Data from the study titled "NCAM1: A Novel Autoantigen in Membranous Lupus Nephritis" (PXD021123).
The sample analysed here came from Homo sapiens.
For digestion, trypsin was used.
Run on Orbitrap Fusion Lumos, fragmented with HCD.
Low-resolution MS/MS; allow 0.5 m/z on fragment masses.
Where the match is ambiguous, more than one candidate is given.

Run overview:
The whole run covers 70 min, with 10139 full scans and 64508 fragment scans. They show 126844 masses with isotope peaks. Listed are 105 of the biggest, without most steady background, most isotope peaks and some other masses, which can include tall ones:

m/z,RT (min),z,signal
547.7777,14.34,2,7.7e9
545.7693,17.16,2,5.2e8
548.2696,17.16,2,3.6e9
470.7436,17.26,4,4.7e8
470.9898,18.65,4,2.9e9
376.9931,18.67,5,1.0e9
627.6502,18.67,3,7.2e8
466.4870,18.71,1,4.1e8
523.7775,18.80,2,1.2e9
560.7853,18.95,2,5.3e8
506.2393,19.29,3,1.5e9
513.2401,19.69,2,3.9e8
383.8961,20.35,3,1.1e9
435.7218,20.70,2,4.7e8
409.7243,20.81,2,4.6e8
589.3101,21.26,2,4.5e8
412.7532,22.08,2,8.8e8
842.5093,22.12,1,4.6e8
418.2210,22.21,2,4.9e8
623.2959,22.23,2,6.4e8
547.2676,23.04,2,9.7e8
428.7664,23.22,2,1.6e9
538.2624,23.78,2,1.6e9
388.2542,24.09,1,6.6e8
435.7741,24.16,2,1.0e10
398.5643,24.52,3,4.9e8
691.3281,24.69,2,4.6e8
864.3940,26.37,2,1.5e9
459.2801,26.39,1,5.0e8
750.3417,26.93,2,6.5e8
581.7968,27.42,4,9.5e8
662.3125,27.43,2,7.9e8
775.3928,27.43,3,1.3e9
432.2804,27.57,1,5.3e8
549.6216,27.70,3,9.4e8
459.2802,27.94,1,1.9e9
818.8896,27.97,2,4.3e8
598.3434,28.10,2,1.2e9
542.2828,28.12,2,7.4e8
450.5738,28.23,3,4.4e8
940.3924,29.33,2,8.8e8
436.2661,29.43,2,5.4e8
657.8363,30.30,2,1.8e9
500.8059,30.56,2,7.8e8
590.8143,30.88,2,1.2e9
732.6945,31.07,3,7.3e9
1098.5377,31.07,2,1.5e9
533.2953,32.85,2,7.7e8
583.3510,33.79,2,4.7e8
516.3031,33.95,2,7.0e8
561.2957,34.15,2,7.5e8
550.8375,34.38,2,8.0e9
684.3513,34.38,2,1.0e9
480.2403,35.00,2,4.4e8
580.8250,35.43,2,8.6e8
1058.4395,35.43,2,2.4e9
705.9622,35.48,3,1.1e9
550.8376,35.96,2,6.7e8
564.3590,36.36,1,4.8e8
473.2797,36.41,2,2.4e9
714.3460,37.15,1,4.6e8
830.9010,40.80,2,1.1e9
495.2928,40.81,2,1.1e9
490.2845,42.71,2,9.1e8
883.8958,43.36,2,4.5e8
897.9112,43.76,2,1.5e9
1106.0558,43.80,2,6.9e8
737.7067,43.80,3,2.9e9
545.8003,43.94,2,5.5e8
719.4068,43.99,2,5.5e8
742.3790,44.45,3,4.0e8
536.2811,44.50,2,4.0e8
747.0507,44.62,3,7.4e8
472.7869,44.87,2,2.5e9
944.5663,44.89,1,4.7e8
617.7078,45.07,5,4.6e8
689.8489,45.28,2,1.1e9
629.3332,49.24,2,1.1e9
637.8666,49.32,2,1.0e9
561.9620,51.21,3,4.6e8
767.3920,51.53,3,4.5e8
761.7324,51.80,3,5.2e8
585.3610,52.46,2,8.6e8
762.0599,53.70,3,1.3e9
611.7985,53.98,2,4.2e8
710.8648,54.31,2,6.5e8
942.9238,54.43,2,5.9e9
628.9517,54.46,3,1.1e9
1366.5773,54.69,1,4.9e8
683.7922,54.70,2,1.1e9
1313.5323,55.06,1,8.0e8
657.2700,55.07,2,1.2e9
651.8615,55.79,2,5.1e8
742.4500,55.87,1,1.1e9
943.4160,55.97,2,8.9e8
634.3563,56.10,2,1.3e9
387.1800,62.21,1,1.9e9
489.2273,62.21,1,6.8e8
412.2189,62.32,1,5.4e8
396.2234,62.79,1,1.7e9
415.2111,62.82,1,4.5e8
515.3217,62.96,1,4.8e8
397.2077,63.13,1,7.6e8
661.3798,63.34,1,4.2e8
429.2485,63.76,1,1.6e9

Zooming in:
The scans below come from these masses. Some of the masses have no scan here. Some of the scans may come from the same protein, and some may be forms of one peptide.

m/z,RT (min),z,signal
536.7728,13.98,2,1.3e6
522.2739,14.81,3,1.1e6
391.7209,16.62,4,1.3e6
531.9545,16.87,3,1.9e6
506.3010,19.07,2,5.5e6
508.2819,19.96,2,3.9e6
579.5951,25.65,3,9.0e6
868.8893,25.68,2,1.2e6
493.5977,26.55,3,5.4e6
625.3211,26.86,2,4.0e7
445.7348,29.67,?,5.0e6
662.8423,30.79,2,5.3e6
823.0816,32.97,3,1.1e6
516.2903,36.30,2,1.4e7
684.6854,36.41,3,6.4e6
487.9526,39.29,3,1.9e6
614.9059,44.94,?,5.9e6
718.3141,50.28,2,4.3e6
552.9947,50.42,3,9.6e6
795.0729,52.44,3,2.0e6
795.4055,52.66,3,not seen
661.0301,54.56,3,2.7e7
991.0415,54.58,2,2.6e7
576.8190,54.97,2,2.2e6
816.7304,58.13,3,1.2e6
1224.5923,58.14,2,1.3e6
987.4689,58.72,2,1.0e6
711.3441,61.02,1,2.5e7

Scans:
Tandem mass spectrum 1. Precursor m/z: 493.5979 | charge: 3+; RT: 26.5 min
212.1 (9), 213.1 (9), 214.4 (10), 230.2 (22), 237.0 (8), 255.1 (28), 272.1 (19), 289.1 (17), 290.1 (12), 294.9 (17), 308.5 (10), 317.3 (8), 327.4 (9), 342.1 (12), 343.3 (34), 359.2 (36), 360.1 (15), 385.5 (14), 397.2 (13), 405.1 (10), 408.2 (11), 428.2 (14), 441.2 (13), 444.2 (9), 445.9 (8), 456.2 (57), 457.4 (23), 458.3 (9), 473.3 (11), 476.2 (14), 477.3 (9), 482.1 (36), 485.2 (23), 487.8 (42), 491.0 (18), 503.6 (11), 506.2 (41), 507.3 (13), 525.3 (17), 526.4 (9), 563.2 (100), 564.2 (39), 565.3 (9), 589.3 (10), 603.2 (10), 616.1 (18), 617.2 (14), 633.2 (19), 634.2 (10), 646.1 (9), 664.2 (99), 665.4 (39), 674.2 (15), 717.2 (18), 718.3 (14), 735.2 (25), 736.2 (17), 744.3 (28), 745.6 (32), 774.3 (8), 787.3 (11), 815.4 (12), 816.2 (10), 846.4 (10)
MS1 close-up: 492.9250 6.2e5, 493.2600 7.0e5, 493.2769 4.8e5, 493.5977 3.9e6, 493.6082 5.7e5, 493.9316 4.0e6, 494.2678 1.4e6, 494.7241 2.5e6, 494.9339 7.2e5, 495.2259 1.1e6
ID: SK[+14.0157]LIC[+57.0215]QATGFSPR
Posterior probability: 0.90
Protein: Immunoglobulin heavy constant mu (IGHM, P01871) (or a close relative)
Ions assigned:
y5: 563.2
y6: 664.2
b4: 456.2
y4: 506.2
y5 isotope: 564.2
y6 isotope: 665.4
y3: 359.2
b3: 343.3
b6: 744.3
y7: 735.2
b4 isotope: 457.4
b2: 230.2
y2: 272.1
y4 isotope: 507.3
b7: 815.4
b7++: 408.2
b2-H2O: 212.1

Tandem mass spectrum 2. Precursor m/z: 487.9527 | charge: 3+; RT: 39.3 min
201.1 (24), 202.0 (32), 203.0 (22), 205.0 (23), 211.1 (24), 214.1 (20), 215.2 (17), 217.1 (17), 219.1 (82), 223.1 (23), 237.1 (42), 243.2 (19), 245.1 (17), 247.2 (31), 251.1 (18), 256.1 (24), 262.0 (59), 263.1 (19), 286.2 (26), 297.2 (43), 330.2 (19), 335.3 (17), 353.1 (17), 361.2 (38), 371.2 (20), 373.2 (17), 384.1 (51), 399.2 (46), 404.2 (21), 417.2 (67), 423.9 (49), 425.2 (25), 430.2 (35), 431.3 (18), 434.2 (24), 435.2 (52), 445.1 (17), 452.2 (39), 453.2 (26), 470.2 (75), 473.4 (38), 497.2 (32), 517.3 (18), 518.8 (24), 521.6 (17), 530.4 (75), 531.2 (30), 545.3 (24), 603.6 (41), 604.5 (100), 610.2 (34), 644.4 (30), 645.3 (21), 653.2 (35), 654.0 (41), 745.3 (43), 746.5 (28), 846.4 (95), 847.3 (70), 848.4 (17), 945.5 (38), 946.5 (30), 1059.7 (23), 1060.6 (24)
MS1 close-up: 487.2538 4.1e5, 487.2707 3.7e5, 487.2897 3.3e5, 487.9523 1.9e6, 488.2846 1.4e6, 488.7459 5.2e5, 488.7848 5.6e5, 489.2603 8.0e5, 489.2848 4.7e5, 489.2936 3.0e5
ID: GVVFNVTTVDLK[+14.0157]R
Posterior probability: 0.75
Other contenders: GVVFNVTTVD[+14.0157]LKR - 0.10; something else - 0.15
Protein: Chloride intracellular channel protein 5 (CLIC5, Q9NZA1)
Ions assigned for the first candidate:
y7: 846.4
y9++: 530.4
y7++: 423.9
y6: 745.3
y10++: 603.6
y8: 945.5
y8++: 473.4
y11++: 653.2
y3: 430.2
y5 or b12++: 644.4
y4: 545.3
b3: 256.1
y9: 1059.7
y6++: 373.2

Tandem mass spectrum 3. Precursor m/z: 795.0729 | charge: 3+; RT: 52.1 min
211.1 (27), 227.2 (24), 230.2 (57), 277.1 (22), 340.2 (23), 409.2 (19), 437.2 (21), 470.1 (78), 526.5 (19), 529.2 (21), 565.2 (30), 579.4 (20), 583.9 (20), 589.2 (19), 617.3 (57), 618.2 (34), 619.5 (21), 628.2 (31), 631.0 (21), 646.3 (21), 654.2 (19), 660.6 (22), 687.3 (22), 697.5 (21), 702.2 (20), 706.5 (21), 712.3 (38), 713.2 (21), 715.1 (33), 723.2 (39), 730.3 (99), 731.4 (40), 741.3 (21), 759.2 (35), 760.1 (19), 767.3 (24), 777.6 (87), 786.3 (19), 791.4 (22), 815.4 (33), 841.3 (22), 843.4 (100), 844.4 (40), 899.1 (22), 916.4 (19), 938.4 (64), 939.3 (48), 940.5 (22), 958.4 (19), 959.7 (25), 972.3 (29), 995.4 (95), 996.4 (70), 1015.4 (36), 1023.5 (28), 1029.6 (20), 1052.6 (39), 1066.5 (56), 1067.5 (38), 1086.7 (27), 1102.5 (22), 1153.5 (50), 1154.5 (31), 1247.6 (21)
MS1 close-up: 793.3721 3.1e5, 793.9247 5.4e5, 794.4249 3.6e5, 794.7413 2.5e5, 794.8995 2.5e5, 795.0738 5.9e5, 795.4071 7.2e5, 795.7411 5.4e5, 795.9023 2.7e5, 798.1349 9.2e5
ID: RDVVFLIDGSQSAGPEFQYVR
Posterior probability: 0.99
Protein: Collagen alpha-3(VI) chain (COL6A3, P12111)
Ions assigned:
b7: 843.4
b6: 730.3
y8: 995.4
b4 or y7++: 470.1
y8 isotope: 996.4
y7: 938.4
b5: 617.3
y9: 1066.5
y10: 1153.5
y7 isotope: 939.3
b6 isotope: 731.4
b7 isotope: 844.4
b14++: 723.2
y5: 712.3
y9 isotope: 1067.5
b9: 1015.4
y10 isotope: 1154.5
y4: 565.2
b10: 1102.5
y6: 841.3
y3: 437.2
b8: 958.4

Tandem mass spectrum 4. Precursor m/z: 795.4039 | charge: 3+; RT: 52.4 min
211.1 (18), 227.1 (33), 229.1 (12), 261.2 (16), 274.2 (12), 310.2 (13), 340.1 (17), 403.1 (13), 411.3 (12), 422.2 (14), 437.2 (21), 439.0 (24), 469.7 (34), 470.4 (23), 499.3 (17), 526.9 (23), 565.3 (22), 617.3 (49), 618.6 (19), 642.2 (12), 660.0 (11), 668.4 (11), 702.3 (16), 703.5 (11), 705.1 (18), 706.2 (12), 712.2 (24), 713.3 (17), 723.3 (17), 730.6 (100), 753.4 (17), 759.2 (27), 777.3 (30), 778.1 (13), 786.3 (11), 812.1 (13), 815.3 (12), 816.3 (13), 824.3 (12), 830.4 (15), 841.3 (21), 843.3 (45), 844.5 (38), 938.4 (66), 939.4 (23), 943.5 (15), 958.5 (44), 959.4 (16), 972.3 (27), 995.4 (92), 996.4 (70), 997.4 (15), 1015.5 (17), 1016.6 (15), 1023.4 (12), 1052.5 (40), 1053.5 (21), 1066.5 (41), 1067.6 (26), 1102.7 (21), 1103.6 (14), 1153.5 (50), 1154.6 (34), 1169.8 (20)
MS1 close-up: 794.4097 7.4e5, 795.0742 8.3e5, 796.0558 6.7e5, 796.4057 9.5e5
ID: RDVVFLIDGSQSAGPEFQYVR as its M+1 isotope
Posterior probability: 0.65
Other contenders: RDVVFLIDGSQ[+0.9840]SAGPEFQYVR - 0.25; something else - 0.10
Protein: Collagen alpha-3(VI) chain (COL6A3, P12111)
Ions assigned for the first candidate:
y8: 995.4
y8 isotope: 996.4
y7: 938.4
y10: 1153.5
b5: 617.3
b7: 843.3
b8: 958.5
y9: 1066.5
y7++: 469.7
y10 isotope: 1154.6
y9 isotope: 1067.6
y5: 712.2
y7 isotope: 939.4
y4: 565.3
y3: 437.2
y6: 841.3
b10: 1102.7
b14++: 723.3
b9: 1015.5
b8 isotope: 959.4
b7++: 422.2
b10 isotope: 1103.6
y2: 274.2

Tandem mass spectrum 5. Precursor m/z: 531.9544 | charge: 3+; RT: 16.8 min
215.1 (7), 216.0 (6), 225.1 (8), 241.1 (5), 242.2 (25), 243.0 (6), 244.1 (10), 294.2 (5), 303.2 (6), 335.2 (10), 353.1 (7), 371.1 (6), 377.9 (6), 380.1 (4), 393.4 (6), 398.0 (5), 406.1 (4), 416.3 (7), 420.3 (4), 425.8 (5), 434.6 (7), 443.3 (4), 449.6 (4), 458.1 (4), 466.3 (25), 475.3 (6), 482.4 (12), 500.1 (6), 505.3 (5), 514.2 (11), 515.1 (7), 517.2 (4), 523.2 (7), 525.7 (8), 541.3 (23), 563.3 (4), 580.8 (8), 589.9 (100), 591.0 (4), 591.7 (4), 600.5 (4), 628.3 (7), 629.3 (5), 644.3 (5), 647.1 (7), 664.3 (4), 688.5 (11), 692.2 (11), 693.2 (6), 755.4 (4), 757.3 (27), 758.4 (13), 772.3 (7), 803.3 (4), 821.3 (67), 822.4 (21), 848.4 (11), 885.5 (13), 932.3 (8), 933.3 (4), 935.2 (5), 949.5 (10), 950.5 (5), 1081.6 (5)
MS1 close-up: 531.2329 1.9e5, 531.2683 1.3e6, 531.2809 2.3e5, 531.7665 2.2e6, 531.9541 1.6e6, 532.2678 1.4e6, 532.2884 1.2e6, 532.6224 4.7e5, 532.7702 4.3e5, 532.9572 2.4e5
ID: EATNPPVIQEEK[+14.0157]PK
Posterior probability: 0.60
Other contenders: EATNPPVIQEE[+14.0157]KPK - 0.20; EATNPPVIQE[+14.0157]EKPK - 0.05; something else - 0.15
Protein: Protein disulfide-isomerase A3 (PDIA3, P30101)
Ions assigned for the first candidate:
y10++: 589.9
y9++: 541.3
y7: 885.5
y12-H2O++: 688.5
y2: 244.1
b4: 416.3
y6: 772.3
y5: 644.3
y9: 1081.6
y7++: 443.3
y6-NH3: 755.4

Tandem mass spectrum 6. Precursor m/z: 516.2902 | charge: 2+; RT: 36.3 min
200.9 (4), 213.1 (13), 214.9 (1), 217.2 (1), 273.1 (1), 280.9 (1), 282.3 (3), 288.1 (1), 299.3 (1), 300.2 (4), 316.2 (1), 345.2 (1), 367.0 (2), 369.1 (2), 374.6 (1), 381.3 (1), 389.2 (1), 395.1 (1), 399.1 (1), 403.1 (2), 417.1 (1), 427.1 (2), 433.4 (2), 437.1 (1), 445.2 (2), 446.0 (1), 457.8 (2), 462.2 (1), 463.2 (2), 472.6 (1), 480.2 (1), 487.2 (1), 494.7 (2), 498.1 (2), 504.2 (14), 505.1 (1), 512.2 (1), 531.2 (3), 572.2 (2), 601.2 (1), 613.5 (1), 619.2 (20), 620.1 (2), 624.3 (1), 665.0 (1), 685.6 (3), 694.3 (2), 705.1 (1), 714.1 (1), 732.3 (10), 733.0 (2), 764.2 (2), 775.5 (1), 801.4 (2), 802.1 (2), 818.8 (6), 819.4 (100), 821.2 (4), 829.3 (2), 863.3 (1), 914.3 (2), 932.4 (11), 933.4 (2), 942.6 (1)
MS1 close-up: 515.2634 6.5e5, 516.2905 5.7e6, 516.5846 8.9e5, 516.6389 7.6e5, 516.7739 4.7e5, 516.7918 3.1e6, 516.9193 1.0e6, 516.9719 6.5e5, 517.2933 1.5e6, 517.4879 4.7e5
ID: VLSLDTLDR
Posterior probability: 0.99
Protein: Exostosin-1 (EXT1, Q16394)
Ions assigned:
y7: 819.4
y5: 619.2
y4: 504.2
b2: 213.1
y8: 932.4
y6: 732.3
b3: 300.2
b3-H2O: 282.3
y8-H2O++: 457.8
y7-H2O: 801.4
y5 isotope: 620.1
y3: 403.1
y8 isotope: 933.4
y4 isotope: 505.1

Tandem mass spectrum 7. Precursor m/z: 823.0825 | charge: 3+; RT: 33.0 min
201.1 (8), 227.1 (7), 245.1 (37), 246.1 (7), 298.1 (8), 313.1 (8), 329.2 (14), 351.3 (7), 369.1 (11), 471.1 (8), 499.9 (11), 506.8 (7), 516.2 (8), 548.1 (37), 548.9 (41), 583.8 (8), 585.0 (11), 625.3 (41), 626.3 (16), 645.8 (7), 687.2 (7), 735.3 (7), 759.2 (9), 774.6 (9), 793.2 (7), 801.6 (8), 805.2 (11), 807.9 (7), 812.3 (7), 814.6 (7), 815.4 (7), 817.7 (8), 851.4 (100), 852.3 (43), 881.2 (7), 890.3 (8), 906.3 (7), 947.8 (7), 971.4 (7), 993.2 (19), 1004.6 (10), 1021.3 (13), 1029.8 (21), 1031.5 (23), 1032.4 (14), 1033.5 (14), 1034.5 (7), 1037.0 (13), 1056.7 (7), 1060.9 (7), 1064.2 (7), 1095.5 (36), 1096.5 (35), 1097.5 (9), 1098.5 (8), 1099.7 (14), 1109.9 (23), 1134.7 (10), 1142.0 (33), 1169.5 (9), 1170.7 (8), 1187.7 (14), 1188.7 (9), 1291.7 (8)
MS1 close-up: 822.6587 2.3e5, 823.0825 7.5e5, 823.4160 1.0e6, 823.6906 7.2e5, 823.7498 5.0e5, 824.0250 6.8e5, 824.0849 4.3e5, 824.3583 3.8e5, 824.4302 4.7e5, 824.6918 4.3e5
ID: unassigned

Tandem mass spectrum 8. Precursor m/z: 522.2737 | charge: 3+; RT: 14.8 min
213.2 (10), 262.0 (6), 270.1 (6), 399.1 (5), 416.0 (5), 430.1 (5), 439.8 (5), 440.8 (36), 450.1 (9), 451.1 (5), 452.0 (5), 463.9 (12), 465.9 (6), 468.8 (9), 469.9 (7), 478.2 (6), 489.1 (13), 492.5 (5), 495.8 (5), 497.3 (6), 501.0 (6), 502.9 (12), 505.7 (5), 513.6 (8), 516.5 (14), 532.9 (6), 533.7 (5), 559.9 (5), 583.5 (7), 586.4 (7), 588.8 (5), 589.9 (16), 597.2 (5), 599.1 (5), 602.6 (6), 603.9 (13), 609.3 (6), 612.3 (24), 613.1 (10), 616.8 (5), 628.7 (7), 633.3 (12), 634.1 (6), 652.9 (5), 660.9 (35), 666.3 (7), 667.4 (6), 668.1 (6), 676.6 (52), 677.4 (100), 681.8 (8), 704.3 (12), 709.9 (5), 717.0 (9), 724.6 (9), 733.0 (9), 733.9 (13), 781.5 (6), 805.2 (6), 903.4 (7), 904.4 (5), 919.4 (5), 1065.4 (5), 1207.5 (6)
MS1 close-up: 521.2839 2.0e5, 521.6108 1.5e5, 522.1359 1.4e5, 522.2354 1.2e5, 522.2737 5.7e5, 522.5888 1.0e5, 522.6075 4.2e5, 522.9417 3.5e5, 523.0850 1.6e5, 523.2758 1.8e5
ID: VISSIEQK[+14.0157]TDTSDK
Posterior probability: 0.80
Other contenders: something else - 0.20
Protein: 14-3-3 protein theta (YWHAQ, P27348), if the peptide is right
Ions assigned:
y12++: 676.6
y10++: 589.9
precursor-H2O+++: 516.5
y11++: 633.3
b2: 213.2
y13-H2O++: 724.6
y4: 450.1
y8++: 468.8
y6: 666.3
b9++: 501.0
y2: 262.0
b13++: 709.9
y9: 1065.4

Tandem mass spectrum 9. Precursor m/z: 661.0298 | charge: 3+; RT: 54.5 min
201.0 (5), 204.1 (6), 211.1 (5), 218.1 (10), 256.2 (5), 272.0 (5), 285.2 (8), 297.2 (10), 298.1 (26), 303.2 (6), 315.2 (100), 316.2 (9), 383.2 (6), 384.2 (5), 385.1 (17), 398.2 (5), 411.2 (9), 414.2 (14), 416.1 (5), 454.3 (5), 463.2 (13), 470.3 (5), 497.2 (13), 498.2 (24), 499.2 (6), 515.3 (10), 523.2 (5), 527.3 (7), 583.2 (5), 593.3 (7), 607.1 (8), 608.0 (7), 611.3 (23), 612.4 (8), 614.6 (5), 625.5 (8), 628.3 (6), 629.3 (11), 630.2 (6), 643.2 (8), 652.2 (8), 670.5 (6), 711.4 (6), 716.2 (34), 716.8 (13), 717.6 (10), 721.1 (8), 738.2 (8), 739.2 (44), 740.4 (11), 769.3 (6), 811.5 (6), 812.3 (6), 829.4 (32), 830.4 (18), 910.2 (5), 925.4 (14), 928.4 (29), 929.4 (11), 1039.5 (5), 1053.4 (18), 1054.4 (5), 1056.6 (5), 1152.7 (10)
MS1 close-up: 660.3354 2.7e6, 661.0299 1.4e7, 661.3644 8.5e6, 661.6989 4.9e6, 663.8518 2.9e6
ID: SPAQ[+0.9840]ILQWQVLSNTVPAK
Posterior probability: 0.85
Other contenders: SPAQILQ[+0.9840]WQVLSNTVPAK - 0.05
Protein: Kappa-casein (CSN3, P02668, Bos taurus), a common contaminant
Ions assigned for the first candidate:
y3: 315.2
b7: 739.2
y7: 716.2
y8: 829.4
y9: 928.4
y3-NH3: 298.1
b5: 498.2
b6: 611.3
b9: 1053.4
y8 isotope: 830.4
b4: 385.1
b8: 925.4
y4: 414.2
b8++: 463.2
y5-H2O: 497.2
y9 isotope: 929.4
b7 isotope: 740.4
y6: 629.3
y5: 515.3
y2: 218.1
b6 isotope: 612.4
b9++: 527.3
b6-H2O: 593.3
b5 isotope: 499.2
b3: 256.2
y10-NH3: 1039.5
b9 isotope: 1054.4
y10: 1056.6

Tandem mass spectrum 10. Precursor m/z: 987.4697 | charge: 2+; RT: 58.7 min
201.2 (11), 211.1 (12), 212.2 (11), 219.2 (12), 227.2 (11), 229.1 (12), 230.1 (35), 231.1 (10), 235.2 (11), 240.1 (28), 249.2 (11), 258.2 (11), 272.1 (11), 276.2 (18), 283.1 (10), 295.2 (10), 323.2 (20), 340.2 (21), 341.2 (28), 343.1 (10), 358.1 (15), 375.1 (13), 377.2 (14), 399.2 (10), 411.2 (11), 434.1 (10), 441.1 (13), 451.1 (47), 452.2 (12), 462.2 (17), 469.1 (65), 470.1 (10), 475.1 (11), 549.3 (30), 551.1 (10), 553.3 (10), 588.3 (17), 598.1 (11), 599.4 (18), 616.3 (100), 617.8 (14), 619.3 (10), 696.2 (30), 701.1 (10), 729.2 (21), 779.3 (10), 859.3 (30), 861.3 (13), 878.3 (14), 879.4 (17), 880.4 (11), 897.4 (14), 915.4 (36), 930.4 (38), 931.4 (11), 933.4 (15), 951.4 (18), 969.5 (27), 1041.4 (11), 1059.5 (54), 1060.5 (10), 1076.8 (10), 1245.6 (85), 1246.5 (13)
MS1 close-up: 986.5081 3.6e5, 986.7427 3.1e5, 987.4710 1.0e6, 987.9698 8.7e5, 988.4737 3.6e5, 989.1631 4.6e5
ID: [-17.0265]-QQTQFLWEAYFSSVEK
Posterior probability: 0.99
Protein: Exostosin-1 (EXT1, Q16394)
Ions assigned:
b5: 616.3
y10: 1245.6
b4: 469.1
y9: 1059.5
b4-H2O: 451.1
y8: 930.4
b7: 915.4
y7: 859.3
y5: 549.3
y6: 696.2
b3: 341.2
b2: 240.1
b6: 729.2
b3-H2O: 323.2
y2: 276.2
a5: 588.3
y4: 462.2
y3-NH3: 358.1
b7-H2O: 897.4
a4: 441.1
y3: 375.1
y10 isotope: 1246.5
y8 isotope: 931.4
y2-H2O: 258.2
b5-H2O: 598.1
b4 isotope: 470.1
y9 isotope: 1060.5

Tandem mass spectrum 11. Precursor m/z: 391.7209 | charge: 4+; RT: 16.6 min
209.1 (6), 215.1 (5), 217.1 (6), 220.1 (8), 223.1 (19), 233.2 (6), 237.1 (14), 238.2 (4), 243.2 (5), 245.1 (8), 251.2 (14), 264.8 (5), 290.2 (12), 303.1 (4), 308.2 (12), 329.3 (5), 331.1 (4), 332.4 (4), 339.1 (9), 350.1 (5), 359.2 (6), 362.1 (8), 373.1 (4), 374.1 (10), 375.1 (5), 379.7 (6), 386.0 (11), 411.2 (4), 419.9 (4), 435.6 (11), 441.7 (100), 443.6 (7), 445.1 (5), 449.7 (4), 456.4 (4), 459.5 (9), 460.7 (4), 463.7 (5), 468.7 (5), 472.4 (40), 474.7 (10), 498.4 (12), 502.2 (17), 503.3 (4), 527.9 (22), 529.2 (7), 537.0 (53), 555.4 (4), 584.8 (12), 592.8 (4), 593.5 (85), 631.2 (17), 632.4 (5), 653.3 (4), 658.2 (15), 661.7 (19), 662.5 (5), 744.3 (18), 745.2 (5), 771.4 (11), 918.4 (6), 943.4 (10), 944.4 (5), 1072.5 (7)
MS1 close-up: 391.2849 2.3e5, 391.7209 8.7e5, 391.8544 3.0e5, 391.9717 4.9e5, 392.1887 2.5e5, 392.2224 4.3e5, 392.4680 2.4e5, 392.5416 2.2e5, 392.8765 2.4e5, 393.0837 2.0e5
ID: AAVHLEGK[+14.0157]IEQAQR
Posterior probability: 0.65
Other contenders: AAVHLEGKIE[+14.0157]QAQR - 0.20; something else - 0.15
Protein: Vinculin (VCL, P18206)
Ions assigned for the first candidate:
y11+++: 441.7
y10++: 593.5
y9++: 537.0
y8++: 472.4
y9-H2O++: 527.9
y11++: 661.7
y6: 744.3
y5: 631.2
y4: 502.2
y10-NH3++ or y10-H2O++: 584.8
y13+++: 498.4
y12+++: 474.7
y3: 374.1
y8: 943.4
y9: 1072.5
y7++: 443.6
y6 isotope: 745.2
y8 isotope: 944.4
y5 isotope: 632.4
y2: 303.1
y4 isotope: 503.3

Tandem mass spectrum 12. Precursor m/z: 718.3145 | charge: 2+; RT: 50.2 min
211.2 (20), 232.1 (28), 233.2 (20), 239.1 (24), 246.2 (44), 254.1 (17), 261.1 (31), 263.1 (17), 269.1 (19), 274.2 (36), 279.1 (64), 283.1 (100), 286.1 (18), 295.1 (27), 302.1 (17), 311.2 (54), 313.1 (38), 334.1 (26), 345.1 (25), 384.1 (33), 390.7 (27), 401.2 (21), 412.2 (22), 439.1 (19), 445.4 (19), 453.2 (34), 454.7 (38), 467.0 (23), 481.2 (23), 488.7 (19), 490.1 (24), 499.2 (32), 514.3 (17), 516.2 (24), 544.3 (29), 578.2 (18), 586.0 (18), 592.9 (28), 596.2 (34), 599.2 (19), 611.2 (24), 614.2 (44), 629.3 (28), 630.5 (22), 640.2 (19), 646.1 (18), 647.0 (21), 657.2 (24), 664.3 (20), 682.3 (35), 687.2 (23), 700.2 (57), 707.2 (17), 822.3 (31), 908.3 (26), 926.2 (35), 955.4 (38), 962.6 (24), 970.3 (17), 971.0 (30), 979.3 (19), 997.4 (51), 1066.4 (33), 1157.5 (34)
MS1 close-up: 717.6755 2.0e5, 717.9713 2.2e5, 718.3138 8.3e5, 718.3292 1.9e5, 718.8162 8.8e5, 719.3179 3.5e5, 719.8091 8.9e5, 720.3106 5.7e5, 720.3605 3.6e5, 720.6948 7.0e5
ID: FYTSDPSQAC[+57.0215]LF
Posterior probability: 0.99
Protein: Exostosin-1 (EXT1, Q16394)
Ions assigned:
a2: 283.1
y2: 279.1
b2: 311.2
b9: 997.4
b5: 614.2
b8: 926.2
b5-H2O: 596.2
b10: 1157.5
a3: 384.1
b4: 499.2
y2-H2O: 261.1
y7: 822.3
b8-H2O: 908.3
b4-H2O: 481.2
b3: 412.2
b9-H2O: 979.3
y3: 439.1

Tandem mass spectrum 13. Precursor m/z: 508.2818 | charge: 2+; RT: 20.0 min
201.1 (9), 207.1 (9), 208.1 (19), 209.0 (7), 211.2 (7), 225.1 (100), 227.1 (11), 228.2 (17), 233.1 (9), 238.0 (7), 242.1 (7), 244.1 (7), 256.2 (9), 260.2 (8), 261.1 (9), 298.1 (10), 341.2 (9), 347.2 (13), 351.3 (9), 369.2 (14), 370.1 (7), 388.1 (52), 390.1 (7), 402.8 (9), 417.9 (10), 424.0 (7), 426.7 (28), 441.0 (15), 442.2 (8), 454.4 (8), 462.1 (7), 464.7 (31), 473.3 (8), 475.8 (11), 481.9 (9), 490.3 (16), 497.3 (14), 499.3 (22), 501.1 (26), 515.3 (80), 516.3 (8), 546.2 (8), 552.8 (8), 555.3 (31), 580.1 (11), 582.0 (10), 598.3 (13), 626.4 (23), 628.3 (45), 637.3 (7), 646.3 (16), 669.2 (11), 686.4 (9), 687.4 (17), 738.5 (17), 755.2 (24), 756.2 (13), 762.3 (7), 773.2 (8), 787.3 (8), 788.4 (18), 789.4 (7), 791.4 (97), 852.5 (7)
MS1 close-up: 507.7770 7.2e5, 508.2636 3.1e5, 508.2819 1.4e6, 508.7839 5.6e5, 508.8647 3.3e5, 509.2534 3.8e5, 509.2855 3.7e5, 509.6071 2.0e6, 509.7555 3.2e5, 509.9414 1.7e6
ID: SHYLPASLK
Posterior probability: 0.99
Protein: Exostosin-1 (EXT1, Q16394)
Ions assigned:
b2: 225.1
y7: 791.4
y5: 515.3
b3: 388.1
y6: 628.3
y8++: 464.7
b4: 501.1
precursor-H2O++: 499.3
y3: 347.2
b5: 598.3
b2-H2O: 207.1
y5 isotope: 516.3
y2: 260.2
y2-H2O: 242.1

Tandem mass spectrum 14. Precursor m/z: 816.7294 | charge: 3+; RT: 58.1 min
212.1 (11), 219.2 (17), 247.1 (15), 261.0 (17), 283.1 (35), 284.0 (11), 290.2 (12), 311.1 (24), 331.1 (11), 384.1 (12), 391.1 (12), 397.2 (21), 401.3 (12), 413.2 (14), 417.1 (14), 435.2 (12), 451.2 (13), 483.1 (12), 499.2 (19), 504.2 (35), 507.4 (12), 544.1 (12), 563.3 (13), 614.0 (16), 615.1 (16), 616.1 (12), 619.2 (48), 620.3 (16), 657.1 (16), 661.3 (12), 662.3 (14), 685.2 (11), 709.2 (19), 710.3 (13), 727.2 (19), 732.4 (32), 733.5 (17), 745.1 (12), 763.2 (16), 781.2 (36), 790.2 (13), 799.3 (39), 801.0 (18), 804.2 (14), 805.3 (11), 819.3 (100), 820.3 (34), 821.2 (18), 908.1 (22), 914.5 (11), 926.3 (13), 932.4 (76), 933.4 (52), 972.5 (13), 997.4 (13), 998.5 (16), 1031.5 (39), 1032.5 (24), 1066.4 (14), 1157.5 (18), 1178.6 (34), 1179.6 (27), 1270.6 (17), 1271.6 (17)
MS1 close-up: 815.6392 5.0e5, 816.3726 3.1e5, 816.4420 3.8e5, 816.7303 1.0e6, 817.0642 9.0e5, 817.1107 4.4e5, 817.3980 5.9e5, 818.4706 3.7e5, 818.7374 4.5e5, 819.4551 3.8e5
Relative to scan 12, the neutral mass is about 1012.55 Da heavier. Shared peaks include that scan's b2, b4, b8, b9 and b10.
ID: FYTSDPSQAC[+57.0215]LFVLSLDTLDR
Posterior probability: 0.99
Protein: Exostosin-1 (EXT1, Q16394)
Ions assigned:
y7: 819.3
y8: 932.4
y8 isotope: 933.4
y5: 619.2
y9: 1031.5
y4: 504.2
a2: 283.1
y10: 1178.6
y7 isotope: 820.3
y6: 732.4
y10 isotope: 1179.6
b2: 311.1
y9 isotope: 1032.5
b12++: 709.2
b4: 499.2
b10: 1157.5
y6 isotope: 733.5
b11: 1270.6
y5 isotope: 620.3
b8: 926.3
b9: 997.4
a3: 384.1
y2: 290.2
y8-H2O: 914.5

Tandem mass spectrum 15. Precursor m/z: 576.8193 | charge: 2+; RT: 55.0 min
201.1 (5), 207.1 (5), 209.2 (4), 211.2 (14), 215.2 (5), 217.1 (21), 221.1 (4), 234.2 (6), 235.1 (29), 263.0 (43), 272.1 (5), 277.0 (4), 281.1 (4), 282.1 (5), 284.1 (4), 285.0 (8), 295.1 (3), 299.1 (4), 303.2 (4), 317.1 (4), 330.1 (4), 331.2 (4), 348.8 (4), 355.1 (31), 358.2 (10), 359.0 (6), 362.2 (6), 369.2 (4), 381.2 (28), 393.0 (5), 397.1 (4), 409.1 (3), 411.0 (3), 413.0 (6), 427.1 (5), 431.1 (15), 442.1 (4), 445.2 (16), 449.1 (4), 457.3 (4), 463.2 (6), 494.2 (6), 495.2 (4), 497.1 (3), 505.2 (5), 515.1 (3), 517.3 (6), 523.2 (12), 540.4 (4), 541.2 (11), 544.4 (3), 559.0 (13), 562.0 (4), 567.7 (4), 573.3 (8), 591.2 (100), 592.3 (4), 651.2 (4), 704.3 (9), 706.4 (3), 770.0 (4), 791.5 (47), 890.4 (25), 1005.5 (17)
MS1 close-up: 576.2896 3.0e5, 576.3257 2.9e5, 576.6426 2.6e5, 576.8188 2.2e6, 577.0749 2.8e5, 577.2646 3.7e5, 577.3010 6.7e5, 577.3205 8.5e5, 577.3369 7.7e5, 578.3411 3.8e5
ID: FDVSIPLFSK
Posterior probability: 0.99
Protein: Exostosin-1 (EXT1, Q16394)
Ions assigned:
y5: 591.2
y7: 791.5
b2: 263.0
a2: 235.1
y3: 381.2
y8: 890.4
y2-NH3: 217.1
y9: 1005.5
b4-H2O: 431.1
y6: 704.3
y5-H2O: 573.3
y4: 494.2
y2: 234.2
b3: 362.2
b4: 449.1
y5 isotope: 592.3

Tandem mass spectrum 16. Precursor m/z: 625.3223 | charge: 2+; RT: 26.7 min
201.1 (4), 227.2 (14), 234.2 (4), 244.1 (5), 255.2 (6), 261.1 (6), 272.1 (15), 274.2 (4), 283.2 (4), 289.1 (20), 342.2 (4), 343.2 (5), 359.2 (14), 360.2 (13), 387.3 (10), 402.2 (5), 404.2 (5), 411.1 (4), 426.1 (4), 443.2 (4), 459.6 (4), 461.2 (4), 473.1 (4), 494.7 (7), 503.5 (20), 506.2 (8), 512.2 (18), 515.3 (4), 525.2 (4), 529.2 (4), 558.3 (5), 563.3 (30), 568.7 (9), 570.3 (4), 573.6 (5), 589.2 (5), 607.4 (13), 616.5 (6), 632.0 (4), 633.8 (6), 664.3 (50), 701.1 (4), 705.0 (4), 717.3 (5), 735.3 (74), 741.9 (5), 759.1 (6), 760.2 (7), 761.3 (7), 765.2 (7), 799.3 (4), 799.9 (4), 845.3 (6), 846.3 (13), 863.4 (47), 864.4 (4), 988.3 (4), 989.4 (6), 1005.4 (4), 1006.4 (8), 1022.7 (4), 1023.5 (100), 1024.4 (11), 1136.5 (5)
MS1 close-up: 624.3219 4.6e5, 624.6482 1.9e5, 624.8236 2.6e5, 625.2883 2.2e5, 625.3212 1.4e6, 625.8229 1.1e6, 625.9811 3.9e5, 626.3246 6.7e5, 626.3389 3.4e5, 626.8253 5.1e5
Against scan 1, the neutral mass is about 229.14 Da lighter. Shared peaks include scan 1's y2, y4, y5, y6 and y7. Shifted by that mass: that scan's b4 to 227.2 (b2 here), b6 to 515.3 (b4 here).
ID: LIC[+57.0215]QATGFSPR
Posterior probability: 0.99
Protein: Immunoglobulin heavy constant mu (IGHM, P01871) (or a close relative)
Ions assigned:
y9: 1023.5
y7: 735.3
y6: 664.3
y8: 863.4
y5: 563.3
y9-H2O++: 503.5
y9++: 512.2
y2: 272.1
b2: 227.2
y3 or a3: 359.2
y8-NH3: 846.3
y9 isotope: 1024.4
b3: 387.3
y10++: 568.7
y9-NH3: 1006.4
y4: 506.2
y8-H2O: 845.3
y2-NH3: 255.2
y7-H2O: 717.3
y10: 1136.5
a5: 558.3
y9-H2O: 1005.4
y3-NH3: 342.2
y8 isotope: 864.4
b4: 515.3

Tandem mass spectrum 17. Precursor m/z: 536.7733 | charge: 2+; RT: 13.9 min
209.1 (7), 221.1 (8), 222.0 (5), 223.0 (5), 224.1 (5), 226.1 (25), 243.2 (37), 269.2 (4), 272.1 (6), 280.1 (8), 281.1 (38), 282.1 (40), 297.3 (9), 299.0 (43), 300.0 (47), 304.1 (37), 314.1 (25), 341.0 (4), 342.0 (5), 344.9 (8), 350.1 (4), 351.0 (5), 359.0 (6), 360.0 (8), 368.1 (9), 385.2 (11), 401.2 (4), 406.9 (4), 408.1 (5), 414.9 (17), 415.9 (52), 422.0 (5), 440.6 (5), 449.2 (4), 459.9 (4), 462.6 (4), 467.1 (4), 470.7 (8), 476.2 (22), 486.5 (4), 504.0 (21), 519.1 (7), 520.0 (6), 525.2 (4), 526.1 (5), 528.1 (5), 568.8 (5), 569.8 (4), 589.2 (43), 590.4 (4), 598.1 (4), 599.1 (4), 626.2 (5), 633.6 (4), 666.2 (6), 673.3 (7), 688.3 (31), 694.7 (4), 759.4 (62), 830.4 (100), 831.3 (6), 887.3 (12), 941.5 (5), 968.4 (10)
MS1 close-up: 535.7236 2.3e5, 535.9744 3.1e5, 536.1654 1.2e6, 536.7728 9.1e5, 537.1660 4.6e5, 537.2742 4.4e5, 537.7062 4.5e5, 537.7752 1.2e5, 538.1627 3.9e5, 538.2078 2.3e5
ID: NQAAVIGDER
Posterior probability: 0.99
Protein: Exostosin-1 (EXT1, Q16394)
Ions assigned:
y8: 830.4
y7: 759.4
y8++: 415.9
y5: 589.2
b2: 243.2
y2: 304.1
y6: 688.3
b3: 314.1
b2-NH3: 226.1
y4: 476.2
b4: 385.2
b4-NH3: 368.1
y8 isotope: 831.3
y9-NH3: 941.5
b5-NH3: 467.1
y5 isotope: 590.4
y3-H2O: 401.2

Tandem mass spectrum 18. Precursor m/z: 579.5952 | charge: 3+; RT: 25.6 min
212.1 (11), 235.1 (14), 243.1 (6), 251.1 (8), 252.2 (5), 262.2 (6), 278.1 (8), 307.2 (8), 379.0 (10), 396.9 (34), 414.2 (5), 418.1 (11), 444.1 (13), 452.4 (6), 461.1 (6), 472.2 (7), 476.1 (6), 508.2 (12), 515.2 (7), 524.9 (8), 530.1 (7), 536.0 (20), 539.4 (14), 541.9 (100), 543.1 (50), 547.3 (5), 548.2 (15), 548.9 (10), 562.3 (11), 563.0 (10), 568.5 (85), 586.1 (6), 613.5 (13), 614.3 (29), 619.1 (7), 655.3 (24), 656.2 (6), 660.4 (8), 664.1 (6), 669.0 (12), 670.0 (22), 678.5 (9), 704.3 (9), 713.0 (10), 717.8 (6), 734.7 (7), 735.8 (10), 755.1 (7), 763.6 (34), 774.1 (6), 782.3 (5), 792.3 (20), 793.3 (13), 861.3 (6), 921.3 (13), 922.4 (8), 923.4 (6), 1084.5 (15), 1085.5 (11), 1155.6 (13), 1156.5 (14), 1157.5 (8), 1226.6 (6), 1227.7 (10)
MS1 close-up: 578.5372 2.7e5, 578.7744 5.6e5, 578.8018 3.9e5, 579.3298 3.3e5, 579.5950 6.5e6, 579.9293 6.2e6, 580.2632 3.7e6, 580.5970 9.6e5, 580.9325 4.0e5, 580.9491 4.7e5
ID: NPGNQAAYEHFETMK
Posterior probability: 0.99
Protein: Vinculin (VCL, P18206)
Ions assigned:
b10++ or y14+++: 541.9
y13++: 763.6
y6++: 396.9
y5: 655.3
y6: 792.3
y8: 1084.5
y7: 921.3
y10++: 613.5
y9: 1155.6
y6 isotope: 793.3
y4: 508.2
y11-H2O++: 669.0
b2: 212.1
y8 isotope: 1085.5
y2: 278.1
b3-H2O: 251.1
y7 isotope: 922.4
y12++: 734.7
y5 isotope: 656.2
y10: 1226.6
y7++: 461.1

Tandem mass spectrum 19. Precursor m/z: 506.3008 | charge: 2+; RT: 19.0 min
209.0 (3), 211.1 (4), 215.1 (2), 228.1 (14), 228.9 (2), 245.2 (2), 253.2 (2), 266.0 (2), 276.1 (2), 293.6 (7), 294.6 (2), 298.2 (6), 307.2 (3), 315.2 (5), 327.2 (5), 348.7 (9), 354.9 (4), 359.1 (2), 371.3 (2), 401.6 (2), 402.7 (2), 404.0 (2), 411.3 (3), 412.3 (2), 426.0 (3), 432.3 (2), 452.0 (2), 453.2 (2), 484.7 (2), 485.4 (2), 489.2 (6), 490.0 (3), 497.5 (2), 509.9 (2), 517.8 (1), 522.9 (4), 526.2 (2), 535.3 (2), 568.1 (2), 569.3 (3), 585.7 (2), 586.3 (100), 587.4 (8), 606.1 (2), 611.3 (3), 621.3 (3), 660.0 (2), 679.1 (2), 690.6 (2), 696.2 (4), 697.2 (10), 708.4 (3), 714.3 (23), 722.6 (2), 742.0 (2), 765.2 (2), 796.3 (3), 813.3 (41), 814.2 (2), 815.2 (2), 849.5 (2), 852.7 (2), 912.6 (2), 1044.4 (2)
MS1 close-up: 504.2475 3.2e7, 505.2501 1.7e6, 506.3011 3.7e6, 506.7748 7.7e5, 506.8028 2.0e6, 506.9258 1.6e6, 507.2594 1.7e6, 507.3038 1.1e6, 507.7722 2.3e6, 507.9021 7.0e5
ID: VVVQPGGSLR
Posterior probability: 0.99
Protein: Immunoglobulin heavy variable 3-43D (IGHV3-43D, P0DP04) (or a close relative)
Ions assigned:
y6: 586.3
y8: 813.3
y7: 714.3
y7-NH3: 697.2
y7-H2O++: 348.7
y6 isotope: 587.4
y6++: 293.6
b3: 298.2
y5: 489.2
y6-NH3: 569.3
b4: 426.0
y8-NH3: 796.3
y5 isotope: 490.0
y9: 912.6
y6-H2O: 568.1
y4: 432.3
y8 isotope: 814.2

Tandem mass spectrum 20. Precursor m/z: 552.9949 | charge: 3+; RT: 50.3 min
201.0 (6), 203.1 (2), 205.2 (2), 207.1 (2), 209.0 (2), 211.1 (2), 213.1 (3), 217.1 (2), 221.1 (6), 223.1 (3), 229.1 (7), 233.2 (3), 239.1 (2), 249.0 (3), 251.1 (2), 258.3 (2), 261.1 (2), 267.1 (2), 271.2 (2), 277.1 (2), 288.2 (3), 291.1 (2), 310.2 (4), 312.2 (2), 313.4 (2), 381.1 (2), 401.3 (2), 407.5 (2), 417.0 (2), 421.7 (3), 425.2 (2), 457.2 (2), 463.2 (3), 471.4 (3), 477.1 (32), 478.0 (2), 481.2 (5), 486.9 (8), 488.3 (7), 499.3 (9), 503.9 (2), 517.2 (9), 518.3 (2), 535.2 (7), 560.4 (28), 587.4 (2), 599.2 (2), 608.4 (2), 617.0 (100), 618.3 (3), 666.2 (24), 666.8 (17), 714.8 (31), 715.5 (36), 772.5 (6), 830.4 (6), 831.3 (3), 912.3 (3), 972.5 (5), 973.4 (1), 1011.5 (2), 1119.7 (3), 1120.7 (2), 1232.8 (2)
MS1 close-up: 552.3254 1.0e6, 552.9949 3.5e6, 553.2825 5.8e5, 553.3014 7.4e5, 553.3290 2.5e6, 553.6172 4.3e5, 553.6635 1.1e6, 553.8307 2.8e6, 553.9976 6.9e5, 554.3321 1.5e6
ID: unassigned

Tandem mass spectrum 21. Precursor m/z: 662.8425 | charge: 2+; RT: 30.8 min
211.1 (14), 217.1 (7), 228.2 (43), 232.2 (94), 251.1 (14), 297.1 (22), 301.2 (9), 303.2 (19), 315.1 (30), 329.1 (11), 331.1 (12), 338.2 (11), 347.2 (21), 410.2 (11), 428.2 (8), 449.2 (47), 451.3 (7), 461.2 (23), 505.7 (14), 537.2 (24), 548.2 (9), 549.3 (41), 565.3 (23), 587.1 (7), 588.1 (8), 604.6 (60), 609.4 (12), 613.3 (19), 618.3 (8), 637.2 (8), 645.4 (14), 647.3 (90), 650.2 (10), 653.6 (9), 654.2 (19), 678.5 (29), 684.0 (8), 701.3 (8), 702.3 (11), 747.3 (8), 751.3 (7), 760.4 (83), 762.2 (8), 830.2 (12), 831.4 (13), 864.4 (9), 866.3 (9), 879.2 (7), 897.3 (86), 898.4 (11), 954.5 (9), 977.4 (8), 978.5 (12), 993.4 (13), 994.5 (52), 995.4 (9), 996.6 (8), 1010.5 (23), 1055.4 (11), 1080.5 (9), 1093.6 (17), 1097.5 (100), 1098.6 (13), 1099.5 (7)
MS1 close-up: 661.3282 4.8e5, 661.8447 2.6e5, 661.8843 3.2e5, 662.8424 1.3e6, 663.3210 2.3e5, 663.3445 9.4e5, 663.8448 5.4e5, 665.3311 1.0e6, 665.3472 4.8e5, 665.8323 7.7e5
ID: VQSLHLWNN[+0.9840]GR
Posterior probability: 0.99
Protein: Exostosin-1 (EXT1, Q16394)
Ions assigned:
y9: 1097.5
y2: 232.2
y5: 647.3
y7: 897.3
y6: 760.4
y7++: 449.2
b2: 228.2
y9++: 549.3
b3: 315.1
b6: 678.5
y4: 461.2
b5: 565.3
y8: 1010.5
b3-H2O: 297.1
y3: 347.2
y10++: 613.3
b9: 1093.6
b2-NH3: 211.1
y9 isotope: 1098.6
b8: 978.5
b4-H2O: 410.2
y3-H2O: 329.1
y7 isotope: 898.4
b7: 864.4
b5-NH3: 548.2
y9-NH3: 1080.5
b4: 428.2

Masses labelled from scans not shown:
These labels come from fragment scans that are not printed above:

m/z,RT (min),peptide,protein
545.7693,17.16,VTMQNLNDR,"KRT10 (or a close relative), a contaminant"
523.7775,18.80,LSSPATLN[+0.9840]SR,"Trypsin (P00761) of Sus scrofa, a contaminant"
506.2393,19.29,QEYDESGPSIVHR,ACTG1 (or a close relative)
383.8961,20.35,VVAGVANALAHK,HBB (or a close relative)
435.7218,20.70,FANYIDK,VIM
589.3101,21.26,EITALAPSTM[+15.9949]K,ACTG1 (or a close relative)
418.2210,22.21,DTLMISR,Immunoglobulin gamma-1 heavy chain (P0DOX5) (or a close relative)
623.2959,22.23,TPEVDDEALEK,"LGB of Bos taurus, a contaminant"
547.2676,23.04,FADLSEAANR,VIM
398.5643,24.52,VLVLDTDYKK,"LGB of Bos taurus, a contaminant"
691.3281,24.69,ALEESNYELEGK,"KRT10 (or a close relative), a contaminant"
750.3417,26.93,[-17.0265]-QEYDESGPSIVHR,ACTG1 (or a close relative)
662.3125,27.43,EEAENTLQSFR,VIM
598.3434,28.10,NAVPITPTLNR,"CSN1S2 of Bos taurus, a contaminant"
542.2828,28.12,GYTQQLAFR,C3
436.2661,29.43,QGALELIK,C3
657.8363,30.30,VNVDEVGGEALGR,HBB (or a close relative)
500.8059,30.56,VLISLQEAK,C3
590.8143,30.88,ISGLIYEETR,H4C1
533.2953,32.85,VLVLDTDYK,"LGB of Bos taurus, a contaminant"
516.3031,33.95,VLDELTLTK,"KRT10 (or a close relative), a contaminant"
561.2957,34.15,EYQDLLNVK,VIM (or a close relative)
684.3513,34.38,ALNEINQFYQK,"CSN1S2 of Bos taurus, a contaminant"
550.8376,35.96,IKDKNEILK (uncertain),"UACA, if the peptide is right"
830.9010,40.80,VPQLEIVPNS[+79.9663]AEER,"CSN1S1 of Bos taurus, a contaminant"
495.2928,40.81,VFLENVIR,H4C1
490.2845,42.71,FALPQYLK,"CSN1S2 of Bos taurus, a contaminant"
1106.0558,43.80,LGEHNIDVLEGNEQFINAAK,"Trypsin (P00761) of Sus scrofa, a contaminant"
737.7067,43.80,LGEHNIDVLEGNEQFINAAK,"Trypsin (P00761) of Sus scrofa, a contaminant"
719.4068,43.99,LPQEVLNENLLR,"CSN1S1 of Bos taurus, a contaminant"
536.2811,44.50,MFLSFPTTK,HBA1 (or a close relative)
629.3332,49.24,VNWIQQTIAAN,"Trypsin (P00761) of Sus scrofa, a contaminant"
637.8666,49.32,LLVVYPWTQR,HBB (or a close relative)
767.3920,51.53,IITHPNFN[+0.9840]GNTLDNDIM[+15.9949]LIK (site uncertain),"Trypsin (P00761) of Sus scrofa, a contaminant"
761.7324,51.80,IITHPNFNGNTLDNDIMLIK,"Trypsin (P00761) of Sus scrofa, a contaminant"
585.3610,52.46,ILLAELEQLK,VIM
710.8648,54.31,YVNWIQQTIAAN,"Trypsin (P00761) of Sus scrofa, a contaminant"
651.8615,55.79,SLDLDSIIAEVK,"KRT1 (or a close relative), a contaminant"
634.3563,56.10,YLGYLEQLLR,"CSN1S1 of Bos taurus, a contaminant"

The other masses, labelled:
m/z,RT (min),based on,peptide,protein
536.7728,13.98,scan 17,NQAAVIGDER,EXT1
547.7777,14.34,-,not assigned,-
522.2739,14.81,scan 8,VISSIEQK[+14.0157]TDTSDK (uncertain),"YWHAQ, if the peptide is right"
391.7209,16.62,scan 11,AAVHLEGK[+14.0157]IEQAQR (site uncertain),VCL
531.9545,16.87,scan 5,EATNPPVIQEEK[+14.0157]PK (site uncertain),PDIA3
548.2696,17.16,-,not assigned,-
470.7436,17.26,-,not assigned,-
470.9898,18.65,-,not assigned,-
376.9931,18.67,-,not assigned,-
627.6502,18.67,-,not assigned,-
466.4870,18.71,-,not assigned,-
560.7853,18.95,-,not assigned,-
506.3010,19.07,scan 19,VVVQPGGSLR,IGHV3-43D (or a close relative)
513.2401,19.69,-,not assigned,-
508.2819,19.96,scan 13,SHYLPASLK,EXT1
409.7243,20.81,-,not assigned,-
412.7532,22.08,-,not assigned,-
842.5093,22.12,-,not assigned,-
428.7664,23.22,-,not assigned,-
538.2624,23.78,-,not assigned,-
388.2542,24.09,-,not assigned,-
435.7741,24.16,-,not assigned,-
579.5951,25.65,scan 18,NPGNQAAYEHFETMK,VCL
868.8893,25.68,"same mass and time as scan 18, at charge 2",NPGNQAAYEHFETMK,VCL
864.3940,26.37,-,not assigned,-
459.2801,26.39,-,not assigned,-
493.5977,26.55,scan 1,SK[+14.0157]LIC[+57.0215]QATGFSPR,IGHM (or a close relative)
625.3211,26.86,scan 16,LIC[+57.0215]QATGFSPR,IGHM (or a close relative)
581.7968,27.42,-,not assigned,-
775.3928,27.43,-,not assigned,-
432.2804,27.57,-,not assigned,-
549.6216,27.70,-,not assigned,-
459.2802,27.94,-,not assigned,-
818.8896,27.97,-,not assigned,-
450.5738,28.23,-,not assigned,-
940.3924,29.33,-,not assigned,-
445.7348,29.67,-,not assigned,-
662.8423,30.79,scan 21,VQSLHLWNN[+0.9840]GR,EXT1
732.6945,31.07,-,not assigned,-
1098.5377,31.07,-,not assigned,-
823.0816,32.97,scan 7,not assigned,-
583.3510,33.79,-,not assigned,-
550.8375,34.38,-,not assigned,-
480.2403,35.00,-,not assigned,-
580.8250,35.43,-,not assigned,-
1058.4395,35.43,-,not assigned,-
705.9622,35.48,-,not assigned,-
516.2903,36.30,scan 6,VLSLDTLDR,EXT1
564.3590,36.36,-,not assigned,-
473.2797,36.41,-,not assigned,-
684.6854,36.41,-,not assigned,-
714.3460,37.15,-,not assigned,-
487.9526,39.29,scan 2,GVVFNVTTVDLK[+14.0157]R (site uncertain),CLIC5
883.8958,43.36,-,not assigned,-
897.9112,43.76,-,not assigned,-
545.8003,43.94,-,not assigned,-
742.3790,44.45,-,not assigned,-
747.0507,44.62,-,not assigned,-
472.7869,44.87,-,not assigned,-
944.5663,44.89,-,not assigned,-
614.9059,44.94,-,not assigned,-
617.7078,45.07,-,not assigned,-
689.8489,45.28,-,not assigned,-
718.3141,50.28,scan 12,FYTSDPSQAC[+57.0215]LF,EXT1
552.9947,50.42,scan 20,not assigned,-
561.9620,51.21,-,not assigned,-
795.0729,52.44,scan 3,RDVVFLIDGSQSAGPEFQYVR,COL6A3
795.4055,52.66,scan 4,RDVVFLIDGSQSAGPEFQYVR as its M+1 isotope (modification uncertain),COL6A3
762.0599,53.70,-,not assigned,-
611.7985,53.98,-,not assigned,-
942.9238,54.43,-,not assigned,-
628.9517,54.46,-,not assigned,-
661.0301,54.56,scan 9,SPAQ[+0.9840]ILQWQVLSNTVPAK (site uncertain),"CSN3 of Bos taurus, a contaminant"
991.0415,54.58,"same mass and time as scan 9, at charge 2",SPAQ[+0.9840]ILQWQVLSNTVPAK (site uncertain),"CSN3 of Bos taurus, a contaminant"
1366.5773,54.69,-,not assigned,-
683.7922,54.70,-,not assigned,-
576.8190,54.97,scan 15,FDVSIPLFSK,EXT1
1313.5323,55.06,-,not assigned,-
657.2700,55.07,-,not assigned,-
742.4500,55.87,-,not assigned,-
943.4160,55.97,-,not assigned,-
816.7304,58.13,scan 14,FYTSDPSQAC[+57.0215]LFVLSLDTLDR,EXT1
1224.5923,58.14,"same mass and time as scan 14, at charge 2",FYTSDPSQAC[+57.0215]LFVLSLDTLDR,EXT1
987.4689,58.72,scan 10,[-17.0265]-QQTQFLWEAYFSSVEK,EXT1
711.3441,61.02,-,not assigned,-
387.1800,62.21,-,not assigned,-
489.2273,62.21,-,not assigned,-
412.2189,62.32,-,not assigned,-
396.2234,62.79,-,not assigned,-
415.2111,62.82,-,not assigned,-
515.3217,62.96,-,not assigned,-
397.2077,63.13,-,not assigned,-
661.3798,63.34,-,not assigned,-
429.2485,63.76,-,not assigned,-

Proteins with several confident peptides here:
- Scans 1 and 16: 2 peptides of Immunoglobulin heavy constant mu (IGHM, P01871). These scans cover residues 130-142 of its 474 residues. Each could also come from a close relative.
- Scans 6, 10, 12, 13, 14, 15, 17 and 21: 8 peptides of Exostosin-1 (EXT1, Q16394). These scans cover residues 143-163, 178-188, 230-239, 375-384, 406-421 and 635-643 of its 746 residues.
- Scans 11 and 18: 2 peptides of Vinculin (VCL, P18206). These scans cover residues 489-502 and 685-699 of its 1134 residues.